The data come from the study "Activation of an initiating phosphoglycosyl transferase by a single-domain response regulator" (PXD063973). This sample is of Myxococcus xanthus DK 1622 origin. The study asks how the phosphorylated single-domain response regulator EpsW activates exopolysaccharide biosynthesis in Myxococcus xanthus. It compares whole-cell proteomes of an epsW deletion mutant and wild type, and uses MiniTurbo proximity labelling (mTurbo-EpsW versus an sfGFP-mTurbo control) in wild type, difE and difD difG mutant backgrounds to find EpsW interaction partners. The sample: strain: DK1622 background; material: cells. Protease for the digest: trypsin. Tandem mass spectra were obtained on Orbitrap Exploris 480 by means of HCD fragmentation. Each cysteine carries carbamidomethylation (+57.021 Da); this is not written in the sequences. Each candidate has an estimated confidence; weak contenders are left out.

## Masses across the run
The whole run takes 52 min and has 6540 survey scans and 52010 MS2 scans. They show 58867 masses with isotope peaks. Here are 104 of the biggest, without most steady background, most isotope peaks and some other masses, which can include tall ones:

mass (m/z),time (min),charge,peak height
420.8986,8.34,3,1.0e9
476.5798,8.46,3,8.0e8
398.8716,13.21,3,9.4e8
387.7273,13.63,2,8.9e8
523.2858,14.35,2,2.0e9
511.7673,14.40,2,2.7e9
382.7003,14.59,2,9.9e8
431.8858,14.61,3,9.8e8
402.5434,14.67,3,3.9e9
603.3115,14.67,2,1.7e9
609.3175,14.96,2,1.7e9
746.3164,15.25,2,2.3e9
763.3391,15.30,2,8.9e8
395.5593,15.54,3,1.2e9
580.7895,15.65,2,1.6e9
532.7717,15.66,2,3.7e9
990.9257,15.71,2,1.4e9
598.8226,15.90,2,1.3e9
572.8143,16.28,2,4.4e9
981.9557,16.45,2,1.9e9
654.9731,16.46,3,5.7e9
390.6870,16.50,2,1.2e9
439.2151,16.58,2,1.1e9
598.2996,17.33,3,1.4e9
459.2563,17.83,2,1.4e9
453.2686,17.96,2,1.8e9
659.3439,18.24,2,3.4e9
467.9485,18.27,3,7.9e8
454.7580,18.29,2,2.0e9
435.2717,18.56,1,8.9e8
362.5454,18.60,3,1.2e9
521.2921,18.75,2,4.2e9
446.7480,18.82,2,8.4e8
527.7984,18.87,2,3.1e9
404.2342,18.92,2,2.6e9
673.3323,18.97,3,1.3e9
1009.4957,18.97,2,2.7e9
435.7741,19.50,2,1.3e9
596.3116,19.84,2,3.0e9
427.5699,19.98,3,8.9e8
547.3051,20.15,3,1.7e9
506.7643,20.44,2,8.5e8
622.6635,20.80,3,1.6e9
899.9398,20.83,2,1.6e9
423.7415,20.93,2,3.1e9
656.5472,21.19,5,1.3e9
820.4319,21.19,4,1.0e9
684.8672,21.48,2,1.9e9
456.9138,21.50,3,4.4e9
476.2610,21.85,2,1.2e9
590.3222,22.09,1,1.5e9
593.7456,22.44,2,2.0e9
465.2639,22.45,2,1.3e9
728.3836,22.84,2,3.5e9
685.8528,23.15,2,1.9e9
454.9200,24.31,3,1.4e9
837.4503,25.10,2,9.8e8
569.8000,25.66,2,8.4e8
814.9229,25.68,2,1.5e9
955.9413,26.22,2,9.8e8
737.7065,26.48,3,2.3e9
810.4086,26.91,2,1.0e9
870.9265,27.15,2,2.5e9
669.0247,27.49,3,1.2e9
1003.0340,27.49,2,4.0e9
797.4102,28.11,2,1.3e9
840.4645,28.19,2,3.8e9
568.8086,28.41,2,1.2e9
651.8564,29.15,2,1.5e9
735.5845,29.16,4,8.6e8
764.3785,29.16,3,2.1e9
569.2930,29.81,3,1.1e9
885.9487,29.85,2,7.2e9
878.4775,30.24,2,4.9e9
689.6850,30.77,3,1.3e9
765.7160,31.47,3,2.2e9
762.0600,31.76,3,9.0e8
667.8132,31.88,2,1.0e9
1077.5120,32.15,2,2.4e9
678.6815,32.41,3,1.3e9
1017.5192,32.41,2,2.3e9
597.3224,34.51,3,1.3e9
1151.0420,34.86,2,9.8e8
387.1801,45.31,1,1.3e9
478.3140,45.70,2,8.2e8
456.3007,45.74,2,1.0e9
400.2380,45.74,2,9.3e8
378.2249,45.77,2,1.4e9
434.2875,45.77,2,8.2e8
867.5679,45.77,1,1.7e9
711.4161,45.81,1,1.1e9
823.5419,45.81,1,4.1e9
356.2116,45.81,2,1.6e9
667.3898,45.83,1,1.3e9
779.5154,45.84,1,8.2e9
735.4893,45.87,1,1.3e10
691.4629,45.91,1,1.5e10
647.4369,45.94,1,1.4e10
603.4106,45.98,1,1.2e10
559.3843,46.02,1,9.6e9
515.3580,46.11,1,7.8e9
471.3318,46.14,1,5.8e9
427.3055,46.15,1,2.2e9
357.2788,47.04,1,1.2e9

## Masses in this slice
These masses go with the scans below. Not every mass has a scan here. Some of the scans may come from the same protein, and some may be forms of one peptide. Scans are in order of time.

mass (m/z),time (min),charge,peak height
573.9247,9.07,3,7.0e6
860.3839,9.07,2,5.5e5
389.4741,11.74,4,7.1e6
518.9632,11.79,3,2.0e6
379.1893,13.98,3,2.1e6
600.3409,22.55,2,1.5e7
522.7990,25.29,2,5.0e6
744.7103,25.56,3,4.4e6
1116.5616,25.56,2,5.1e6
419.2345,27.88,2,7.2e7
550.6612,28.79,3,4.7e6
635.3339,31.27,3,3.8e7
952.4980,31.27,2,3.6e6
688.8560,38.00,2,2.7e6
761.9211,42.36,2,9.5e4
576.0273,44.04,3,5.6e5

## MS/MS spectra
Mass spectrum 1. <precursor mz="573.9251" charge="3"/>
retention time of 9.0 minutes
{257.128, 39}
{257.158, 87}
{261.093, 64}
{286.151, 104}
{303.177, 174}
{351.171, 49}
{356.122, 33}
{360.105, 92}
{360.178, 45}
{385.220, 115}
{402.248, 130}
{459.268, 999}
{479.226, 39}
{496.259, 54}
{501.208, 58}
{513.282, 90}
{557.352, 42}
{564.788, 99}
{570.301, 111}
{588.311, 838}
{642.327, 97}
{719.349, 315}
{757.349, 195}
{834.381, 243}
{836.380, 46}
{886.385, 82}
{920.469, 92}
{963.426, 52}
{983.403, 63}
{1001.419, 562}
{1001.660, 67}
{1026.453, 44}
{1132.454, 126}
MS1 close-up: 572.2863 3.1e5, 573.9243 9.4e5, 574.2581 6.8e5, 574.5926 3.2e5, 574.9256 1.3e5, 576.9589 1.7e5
Labelled peaks:
257.158,b2
261.093,int(ME)
286.151,y2-17
303.177,y2
351.171,y6-18^2+
360.105,int(DED)
360.178,y6^2+
385.220,b3
402.248,y3
459.268,y4
496.259,b4-17
501.208,b8^2+
513.282,b4
570.301,y5-18
588.311,y5
642.327,b5
719.349,y6
757.349,b6
834.381,y7
886.385,b7
963.426,y8
983.403,b8-18
1001.419,b8
1132.454,b9
Putative peptide: KQQQEDEDMEGVQR 99%

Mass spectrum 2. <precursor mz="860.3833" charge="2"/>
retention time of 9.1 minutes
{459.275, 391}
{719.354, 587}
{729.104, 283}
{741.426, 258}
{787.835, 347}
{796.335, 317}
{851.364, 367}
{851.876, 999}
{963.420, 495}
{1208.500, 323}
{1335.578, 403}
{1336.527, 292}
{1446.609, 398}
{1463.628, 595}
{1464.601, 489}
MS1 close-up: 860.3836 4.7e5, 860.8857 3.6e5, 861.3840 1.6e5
Same neutral mass as scan 1, in a different charge state and at about the same time. Recurring here: scan 1's y4, y6 and y8.
Labelled peaks:
459.275,y4
719.354,y6
787.835,y13-17^2+
796.335,y13^2+
851.364,p-18^2+
851.876,p-17^2+
963.420,y8
1463.628,y12
Putative peptide: KQQQEDEDMEGVQR 90%

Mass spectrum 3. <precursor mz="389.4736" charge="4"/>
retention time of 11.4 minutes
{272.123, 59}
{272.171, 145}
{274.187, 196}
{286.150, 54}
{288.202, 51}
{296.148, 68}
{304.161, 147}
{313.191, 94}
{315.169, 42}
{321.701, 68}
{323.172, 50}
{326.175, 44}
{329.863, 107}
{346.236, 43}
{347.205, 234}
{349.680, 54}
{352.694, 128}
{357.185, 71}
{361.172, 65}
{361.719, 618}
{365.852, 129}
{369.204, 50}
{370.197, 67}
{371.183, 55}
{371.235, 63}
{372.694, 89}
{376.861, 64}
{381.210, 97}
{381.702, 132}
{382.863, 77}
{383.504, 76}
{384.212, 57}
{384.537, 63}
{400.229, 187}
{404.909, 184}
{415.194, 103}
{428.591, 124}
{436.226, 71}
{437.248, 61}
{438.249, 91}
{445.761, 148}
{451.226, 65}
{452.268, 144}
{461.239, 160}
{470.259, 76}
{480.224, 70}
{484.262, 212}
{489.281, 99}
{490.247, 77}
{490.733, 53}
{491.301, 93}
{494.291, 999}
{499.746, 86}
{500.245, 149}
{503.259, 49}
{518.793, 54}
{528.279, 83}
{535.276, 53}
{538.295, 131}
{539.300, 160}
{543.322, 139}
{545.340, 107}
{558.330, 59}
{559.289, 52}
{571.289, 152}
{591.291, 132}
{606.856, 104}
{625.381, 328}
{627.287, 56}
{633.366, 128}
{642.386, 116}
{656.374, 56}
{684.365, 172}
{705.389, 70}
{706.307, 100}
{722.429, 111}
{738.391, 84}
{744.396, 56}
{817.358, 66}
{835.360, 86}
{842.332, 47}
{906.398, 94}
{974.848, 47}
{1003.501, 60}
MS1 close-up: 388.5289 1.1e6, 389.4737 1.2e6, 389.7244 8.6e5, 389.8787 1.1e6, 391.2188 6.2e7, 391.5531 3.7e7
Labelled peaks:
272.123,b3
286.150,y2-17
313.191,y5^2+
329.863,y9^3+
361.719,y6^2+
400.229,y3
404.909,y11^3+
428.591,y12^3+
437.248,y8-17^2+
445.761,y8^2+
452.268,y13^3+
494.291,y9^2+
558.330,y10^2+
606.856,y11^2+
625.381,y5
642.386,y12^2+
722.429,y6
744.396,b8-18
Putative peptide: AEAAPKPPAPPKPQR 99%

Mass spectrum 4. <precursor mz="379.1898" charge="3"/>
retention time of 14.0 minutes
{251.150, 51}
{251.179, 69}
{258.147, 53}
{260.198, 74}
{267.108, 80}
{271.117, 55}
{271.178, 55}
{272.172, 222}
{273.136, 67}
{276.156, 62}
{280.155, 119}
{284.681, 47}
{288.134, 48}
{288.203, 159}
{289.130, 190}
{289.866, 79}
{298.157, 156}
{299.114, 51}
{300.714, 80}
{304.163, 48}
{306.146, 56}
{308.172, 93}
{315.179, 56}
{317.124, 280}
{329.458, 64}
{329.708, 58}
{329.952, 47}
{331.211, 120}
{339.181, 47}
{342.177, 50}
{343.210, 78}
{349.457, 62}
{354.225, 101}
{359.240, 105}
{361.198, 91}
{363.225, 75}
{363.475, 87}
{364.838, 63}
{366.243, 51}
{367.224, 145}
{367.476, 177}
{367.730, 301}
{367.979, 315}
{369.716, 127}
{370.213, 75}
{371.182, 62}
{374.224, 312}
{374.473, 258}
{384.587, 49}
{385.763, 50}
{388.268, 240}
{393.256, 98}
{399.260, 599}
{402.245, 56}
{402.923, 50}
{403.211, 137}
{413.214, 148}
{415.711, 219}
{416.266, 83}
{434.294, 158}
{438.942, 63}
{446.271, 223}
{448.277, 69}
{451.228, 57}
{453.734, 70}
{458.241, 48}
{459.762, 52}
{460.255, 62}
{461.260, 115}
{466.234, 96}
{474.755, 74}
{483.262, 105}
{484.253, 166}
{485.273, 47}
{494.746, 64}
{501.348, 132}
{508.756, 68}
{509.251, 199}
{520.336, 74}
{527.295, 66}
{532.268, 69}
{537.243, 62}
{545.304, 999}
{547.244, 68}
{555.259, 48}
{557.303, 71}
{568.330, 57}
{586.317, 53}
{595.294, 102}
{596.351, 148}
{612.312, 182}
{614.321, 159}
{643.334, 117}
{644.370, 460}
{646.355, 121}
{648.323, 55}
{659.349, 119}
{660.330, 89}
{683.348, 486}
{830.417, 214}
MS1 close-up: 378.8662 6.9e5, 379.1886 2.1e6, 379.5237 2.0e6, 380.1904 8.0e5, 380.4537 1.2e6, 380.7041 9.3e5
Labelled peaks:
258.147,y2-18
276.156,y2
288.134,b3-18
306.146,b3
342.177,y6^2+
413.214,y3
415.711,y7^2+
451.228,y8^2+
484.253,y4
494.746,y9^2+
612.312,y5
683.348,y6
830.417,y7
Putative peptide: FSAFAQAHEK 99%

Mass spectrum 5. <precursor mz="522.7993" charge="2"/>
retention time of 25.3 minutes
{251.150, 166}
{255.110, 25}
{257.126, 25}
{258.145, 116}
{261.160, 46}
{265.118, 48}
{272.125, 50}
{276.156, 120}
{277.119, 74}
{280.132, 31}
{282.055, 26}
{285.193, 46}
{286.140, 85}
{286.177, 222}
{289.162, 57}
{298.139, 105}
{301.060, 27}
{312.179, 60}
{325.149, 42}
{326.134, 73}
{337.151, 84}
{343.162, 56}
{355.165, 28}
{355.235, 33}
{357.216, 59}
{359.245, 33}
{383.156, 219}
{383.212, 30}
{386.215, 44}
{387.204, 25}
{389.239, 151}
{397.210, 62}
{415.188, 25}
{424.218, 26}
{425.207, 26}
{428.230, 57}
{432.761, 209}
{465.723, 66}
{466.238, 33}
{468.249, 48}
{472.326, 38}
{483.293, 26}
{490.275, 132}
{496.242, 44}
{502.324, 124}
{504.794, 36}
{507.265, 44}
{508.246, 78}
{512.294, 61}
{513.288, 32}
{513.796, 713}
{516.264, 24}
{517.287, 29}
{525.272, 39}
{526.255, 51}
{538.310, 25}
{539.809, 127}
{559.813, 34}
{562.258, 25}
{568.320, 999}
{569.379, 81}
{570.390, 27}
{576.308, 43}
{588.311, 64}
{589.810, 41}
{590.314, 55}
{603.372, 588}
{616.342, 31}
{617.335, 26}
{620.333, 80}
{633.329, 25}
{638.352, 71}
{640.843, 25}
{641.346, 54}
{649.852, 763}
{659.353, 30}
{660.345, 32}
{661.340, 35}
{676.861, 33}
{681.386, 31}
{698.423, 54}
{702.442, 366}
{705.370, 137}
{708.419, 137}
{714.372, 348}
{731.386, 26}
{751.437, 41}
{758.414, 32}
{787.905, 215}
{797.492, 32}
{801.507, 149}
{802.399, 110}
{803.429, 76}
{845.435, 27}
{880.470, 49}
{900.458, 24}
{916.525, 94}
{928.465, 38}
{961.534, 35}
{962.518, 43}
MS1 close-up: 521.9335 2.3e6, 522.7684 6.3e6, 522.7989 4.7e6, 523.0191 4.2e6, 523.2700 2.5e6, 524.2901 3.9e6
Labelled peaks:
258.145,y2-18
276.156,y2
325.149,b3-18
326.134,b3-17
343.162,b3
389.239,y3
424.218,b4-18
425.207,b4-17
502.324,y4
513.796,p-18^2+
525.272,b5-18
526.255,b5-17
603.372,y5
638.352,b6-18
702.442,y6
751.437,b7-18
801.507,y7
880.470,b8-18
Putative peptide: QDVVTLLEK 99%

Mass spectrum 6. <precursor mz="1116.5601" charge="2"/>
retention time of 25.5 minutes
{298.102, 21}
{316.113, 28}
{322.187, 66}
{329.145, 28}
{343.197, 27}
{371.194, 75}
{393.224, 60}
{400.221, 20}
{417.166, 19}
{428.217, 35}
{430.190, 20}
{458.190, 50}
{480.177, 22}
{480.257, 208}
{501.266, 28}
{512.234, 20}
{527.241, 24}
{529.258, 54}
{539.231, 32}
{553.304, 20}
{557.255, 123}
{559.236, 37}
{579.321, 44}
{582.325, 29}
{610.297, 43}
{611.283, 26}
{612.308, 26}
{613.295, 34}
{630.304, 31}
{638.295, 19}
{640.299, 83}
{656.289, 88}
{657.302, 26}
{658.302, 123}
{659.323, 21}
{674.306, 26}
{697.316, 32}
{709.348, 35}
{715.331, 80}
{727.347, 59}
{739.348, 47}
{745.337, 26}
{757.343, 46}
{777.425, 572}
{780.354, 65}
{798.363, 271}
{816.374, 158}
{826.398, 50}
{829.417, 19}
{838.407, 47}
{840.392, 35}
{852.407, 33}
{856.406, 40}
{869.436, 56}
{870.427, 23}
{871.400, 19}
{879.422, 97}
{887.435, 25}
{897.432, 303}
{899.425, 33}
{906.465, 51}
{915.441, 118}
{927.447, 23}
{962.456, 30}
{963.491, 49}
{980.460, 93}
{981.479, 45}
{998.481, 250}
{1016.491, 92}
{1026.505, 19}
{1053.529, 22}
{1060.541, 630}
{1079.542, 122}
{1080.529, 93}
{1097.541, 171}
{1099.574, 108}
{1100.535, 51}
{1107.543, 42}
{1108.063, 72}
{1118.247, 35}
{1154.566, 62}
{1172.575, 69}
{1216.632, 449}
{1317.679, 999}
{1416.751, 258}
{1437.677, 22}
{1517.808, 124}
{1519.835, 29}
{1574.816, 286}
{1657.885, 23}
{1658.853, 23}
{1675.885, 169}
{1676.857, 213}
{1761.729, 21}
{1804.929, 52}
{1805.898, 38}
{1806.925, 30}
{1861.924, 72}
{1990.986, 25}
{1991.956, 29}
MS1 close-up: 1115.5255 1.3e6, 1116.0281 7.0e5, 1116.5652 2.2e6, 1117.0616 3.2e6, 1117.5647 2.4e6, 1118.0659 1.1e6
Labelled peaks:
298.102,int(EGE-18)
316.113,int(EGE)
322.187,y2
343.197,a4
371.194,b4
393.224,y3
400.221,a5
428.217,b5
480.257,y4
529.258,a6
557.255,b6
579.321,y5
640.299,b7-18
658.302,b7
697.316,b8-18
715.331,b8
777.425,y7
798.363,b9-18
816.374,b9
897.432,b10-18
906.465,y8
915.441,b10
963.491,y9
998.481,b11-18
1016.491,b11
1060.541,y10
1097.541,b12-18
1100.535,y11-17
1107.543,p-18^2+
1108.063,p-17^2+
1154.566,b13-18
1172.575,b13
1216.632,y12
1317.679,y13
1416.751,y14
1437.677,b16-18
1517.808,y15
1574.816,y16
1658.853,y17-17
1675.885,y17
1804.929,y18
1861.924,y19
1990.986,y20
Putative peptide: AAVEGETGTVTVGPGEPTVSAFR 99%

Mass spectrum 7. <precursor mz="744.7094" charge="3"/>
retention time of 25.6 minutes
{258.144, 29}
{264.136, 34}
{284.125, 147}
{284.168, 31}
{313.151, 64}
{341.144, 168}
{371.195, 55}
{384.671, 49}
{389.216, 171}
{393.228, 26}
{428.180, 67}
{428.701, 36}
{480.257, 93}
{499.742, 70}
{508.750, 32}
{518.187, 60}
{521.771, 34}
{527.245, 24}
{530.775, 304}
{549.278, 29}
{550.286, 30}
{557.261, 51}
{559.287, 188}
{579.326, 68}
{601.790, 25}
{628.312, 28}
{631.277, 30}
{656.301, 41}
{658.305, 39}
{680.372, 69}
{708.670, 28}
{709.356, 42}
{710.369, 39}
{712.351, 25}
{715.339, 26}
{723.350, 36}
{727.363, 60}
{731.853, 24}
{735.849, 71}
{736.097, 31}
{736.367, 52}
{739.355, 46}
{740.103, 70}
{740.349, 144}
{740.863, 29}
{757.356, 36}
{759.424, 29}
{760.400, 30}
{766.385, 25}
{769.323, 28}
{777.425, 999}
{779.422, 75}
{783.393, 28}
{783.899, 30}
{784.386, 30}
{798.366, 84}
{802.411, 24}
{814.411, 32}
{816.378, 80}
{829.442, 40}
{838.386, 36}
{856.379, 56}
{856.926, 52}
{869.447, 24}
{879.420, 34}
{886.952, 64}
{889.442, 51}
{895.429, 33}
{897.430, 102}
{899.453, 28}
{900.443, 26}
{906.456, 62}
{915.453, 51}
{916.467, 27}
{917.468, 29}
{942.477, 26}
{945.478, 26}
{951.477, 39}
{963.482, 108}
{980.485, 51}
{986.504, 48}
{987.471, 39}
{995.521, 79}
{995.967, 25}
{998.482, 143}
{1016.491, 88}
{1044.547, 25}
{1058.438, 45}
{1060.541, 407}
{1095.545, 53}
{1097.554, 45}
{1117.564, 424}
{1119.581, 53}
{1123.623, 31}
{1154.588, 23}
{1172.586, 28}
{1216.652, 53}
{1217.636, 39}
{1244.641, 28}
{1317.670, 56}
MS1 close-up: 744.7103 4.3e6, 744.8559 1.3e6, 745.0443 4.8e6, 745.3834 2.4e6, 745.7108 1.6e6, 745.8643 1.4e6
The same neutral mass as scan 6, at another charge and at about the same time. The peaks in common include scan 6's y4, y5, y7, y8, y9, y10, y12 and y13.
Labelled peaks:
258.144,int(GTV)
284.125,int(PGE)
341.144,int(GPGE)
371.195,b4
389.216,y7^2+
393.228,y3
480.257,y4
521.771,y10-18^2+
530.775,y10^2+
550.286,y11-18^2+
557.261,b6
559.287,y11^2+
579.326,y5
658.305,b7
680.372,y6
715.339,b8
759.424,y7-18
760.400,y7-17
777.425,y7
798.366,b9-18
816.378,b9
829.442,y17-18^2+
889.442,y8-17
897.430,b10-18
906.456,y8
915.453,b10
945.478,y9-18
963.482,y9
987.471,y20-17^2+
998.482,b11-18
1016.491,b11
1060.541,y10
1097.554,b12-18
1117.564,y11
1154.588,b13-18
1172.586,b13
1216.652,y12
1317.670,y13
Putative peptide: AAVEGETGTVTVGPGEPTVSAFR 99%

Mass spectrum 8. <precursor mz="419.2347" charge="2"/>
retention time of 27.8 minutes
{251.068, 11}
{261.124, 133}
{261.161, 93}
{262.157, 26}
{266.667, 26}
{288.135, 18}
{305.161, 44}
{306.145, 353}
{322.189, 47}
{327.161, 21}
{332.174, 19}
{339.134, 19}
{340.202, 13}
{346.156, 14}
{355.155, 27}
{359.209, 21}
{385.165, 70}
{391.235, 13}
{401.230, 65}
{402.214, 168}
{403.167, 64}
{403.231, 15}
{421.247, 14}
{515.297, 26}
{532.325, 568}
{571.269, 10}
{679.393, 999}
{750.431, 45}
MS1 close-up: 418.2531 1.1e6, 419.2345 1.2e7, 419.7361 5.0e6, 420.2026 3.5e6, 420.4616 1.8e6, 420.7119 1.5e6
Labelled peaks:
261.161,int(FL)
266.667,y4^2+
288.135,b3-18
305.161,y2-17
306.145,b3
322.189,y2
340.202,y5^2+
401.230,y3-18
402.214,y3-17
515.297,y4-17
532.325,y4
679.393,y5
750.431,y6
Putative peptide: SAFLPFR 98%

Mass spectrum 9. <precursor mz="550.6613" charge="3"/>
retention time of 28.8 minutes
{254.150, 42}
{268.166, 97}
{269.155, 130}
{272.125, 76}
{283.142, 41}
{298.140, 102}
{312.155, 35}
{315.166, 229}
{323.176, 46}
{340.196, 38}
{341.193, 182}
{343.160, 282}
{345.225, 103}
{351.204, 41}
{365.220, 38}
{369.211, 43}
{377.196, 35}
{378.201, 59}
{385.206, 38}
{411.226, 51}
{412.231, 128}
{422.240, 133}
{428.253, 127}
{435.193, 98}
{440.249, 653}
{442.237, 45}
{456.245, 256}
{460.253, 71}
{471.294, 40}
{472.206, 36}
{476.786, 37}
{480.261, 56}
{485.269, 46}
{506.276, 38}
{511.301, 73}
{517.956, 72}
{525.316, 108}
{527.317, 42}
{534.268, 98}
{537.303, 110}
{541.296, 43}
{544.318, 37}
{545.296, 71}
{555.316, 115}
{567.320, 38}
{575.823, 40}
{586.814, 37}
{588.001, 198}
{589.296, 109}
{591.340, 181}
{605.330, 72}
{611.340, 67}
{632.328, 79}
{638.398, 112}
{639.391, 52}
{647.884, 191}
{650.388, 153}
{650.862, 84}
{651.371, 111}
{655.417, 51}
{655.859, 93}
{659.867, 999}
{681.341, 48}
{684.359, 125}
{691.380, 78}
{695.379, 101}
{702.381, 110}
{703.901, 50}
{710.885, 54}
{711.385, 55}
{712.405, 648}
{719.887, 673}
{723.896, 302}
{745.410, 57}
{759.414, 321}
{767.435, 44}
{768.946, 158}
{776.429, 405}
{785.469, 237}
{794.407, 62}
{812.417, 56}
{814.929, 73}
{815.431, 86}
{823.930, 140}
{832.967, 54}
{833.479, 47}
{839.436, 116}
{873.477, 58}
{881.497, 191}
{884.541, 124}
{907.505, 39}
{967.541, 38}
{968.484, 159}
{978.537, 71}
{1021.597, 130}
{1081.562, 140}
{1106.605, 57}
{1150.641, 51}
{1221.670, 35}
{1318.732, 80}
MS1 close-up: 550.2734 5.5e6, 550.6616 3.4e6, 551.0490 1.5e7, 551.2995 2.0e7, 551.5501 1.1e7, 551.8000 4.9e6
Labelled peaks:
476.786,y8^2+
525.316,b9-17^2+
591.340,y10^2+
647.884,y11^2+
712.405,y12^2+
768.946,y13^2+
Putative peptide: LLELTQLVRPNPTR 90%

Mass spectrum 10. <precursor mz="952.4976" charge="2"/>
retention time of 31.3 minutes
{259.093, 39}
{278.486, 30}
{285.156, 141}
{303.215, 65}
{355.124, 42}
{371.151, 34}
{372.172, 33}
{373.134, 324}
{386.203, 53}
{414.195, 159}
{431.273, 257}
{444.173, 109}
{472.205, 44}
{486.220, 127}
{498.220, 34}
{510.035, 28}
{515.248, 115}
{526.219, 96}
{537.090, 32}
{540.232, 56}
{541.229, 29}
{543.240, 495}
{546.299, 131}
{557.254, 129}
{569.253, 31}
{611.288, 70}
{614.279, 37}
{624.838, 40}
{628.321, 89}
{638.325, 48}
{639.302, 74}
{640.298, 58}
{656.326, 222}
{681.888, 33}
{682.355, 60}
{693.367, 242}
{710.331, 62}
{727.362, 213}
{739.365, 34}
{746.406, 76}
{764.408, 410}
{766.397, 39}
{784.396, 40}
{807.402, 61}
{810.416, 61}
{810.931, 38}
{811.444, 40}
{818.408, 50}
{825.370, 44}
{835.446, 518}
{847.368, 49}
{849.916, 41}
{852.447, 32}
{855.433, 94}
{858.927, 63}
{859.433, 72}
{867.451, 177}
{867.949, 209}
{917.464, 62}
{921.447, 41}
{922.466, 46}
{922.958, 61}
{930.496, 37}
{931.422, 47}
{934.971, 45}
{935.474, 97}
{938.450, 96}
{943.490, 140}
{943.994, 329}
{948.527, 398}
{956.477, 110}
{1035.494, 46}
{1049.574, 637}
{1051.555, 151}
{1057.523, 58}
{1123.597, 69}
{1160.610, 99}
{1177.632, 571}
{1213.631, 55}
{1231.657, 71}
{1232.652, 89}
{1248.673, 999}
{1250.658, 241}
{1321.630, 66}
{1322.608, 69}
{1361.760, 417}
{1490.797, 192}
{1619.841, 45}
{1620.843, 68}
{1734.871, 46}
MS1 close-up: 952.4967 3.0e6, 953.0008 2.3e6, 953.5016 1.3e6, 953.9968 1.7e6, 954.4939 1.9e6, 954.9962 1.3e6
Labelled peaks:
259.093,int(EE)
285.156,b3
303.215,y2
355.124,int(NEE-18)
373.134,int(NEE)
386.203,a4
414.195,b4
431.273,y3
472.205,int(VNEE)
486.220,int(NEEI)
515.248,a5
526.219,b5-17
543.240,b5
546.299,y4
624.838,y11^2+
639.302,b6-17
656.326,b6
693.367,y5
710.331,b7-17
727.362,b7
764.408,y6
810.416,y14^2+
818.408,y7-17
835.446,y7
858.927,y15-17^2+
859.433,y15-17^2+ isotope
867.451,y15^2+
867.949,y15^2+ isotope
938.450,b9-18
943.490,p-18^2+
943.994,p-17^2+
948.527,y8
956.477,b9
1049.574,y9
1051.555,b10-18
1160.610,y10-17
1177.632,y10
1231.657,y11-17
1232.652,y11-17 isotope
1248.673,y11
1361.760,y12
1490.797,y13
1619.841,y14
1620.843,y14 isotope
Putative peptide: AVNEEIAQTLAAFDQKR 99%

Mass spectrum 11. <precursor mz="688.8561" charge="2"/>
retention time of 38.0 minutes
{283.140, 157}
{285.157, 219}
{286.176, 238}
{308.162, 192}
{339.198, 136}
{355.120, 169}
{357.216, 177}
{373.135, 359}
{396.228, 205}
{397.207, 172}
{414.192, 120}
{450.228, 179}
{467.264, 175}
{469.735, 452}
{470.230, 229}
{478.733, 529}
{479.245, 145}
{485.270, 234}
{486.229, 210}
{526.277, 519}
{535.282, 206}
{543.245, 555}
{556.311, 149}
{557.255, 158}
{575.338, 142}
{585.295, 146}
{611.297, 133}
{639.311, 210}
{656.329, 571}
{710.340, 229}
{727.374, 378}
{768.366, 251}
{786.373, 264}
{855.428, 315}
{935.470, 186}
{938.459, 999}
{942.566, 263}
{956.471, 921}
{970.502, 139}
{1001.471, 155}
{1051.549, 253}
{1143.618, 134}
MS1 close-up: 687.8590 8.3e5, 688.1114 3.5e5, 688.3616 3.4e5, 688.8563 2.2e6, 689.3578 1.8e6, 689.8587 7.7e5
Compared with scan 10, this peptide measures about 527.28 Da lighter. Shared peaks include scan 10's b3, b5, b6, b7 and b9. Shifted by that mass: scan 10's y7 to 308.162 (y3 here).
Labelled peaks:
285.157,b3
286.176,int(TLA)
308.162,y3
357.216,int(TLAA)
373.135,int(NEE)
543.245,b5
639.311,b6-17
656.329,b6
710.340,b7-17
727.374,b7
855.428,b8
938.459,b9-18
956.471,b9
1051.549,b10-18
Putative peptide: AVNEEIAQTLAAF 99%

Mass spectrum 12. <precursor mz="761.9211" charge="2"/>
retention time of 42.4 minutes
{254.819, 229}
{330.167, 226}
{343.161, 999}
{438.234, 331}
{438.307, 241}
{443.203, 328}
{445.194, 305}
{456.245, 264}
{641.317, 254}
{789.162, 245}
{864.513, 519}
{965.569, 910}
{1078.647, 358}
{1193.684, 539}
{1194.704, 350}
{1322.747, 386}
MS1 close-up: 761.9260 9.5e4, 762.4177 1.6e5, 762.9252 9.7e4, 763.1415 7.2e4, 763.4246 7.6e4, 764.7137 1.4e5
Labelled peaks:
330.167,b3
438.234,y4
445.194,b4
641.317,b6-18
864.513,y8
965.569,y9
1078.647,y10
1193.684,y11
Putative peptide: SLEDLTTILVSGFK 90%

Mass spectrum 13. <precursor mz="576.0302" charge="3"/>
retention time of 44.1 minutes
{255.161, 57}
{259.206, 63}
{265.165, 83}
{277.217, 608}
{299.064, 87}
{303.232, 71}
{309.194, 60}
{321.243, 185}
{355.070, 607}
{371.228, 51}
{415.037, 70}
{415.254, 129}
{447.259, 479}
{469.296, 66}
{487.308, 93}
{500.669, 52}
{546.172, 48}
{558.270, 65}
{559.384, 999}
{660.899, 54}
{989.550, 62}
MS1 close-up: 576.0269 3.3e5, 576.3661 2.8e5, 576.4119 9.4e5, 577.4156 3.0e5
Labelled peaks: none made
Putative peptide: not identified

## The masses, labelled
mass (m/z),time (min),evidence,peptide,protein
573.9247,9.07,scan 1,KQQQEDEDMEGVQR,Uncharacterized protein (Q1DDB4)
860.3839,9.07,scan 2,KQQQEDEDMEGVQR,Uncharacterized protein (Q1DDB4)
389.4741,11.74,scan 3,AEAAPKPPAPPKPQR,Uncharacterized protein (Q1DDB4)
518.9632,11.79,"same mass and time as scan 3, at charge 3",AEAAPKPPAPPKPQR,Uncharacterized protein (Q1DDB4)
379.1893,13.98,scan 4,FSAFAQAHEK,"ABC transporter, permease/ATP-binding protein (Q1D395)"
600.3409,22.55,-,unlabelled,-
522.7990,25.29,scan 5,QDVVTLLEK,Uncharacterized protein (Q1DDB4)
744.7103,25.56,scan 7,AAVEGETGTVTVGPGEPTVSAFR,Uncharacterized protein (Q1DDB4)
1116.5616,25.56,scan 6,AAVEGETGTVTVGPGEPTVSAFR,Uncharacterized protein (Q1DDB4)
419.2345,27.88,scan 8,SAFLPFR,adenosine deaminase (A0AAE6FXB9)
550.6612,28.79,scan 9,LLELTQLVRPNPTR,Uncharacterized protein (Q1DDB4)
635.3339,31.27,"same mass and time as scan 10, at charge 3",AVNEEIAQTLAAFDQKR,adenosine deaminase (A0AAE6FXB9)
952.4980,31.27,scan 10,AVNEEIAQTLAAFDQKR,adenosine deaminase (A0AAE6FXB9)
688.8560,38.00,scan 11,AVNEEIAQTLAAF,adenosine deaminase (A0AAE6FXB9)
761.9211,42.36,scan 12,SLEDLTTILVSGFK,adenosine deaminase (A0AAE6FXB9)
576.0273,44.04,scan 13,unlabelled,-

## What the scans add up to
- Scans 1, 2, 3, 5, 6, 7 and 9: 5 peptides of Uncharacterized protein (MXAN_1099, Q1DDB4). These scans cover residues 67-81, 87-100, 188-210 and 288-310 of its 318 residues.
- Scans 8, 10, 11 and 12: 4 peptides of adenosine deaminase (BHS09_07510, A0AAE6FXB9). These scans cover residues 335-355 and 363-379 of its 386 residues.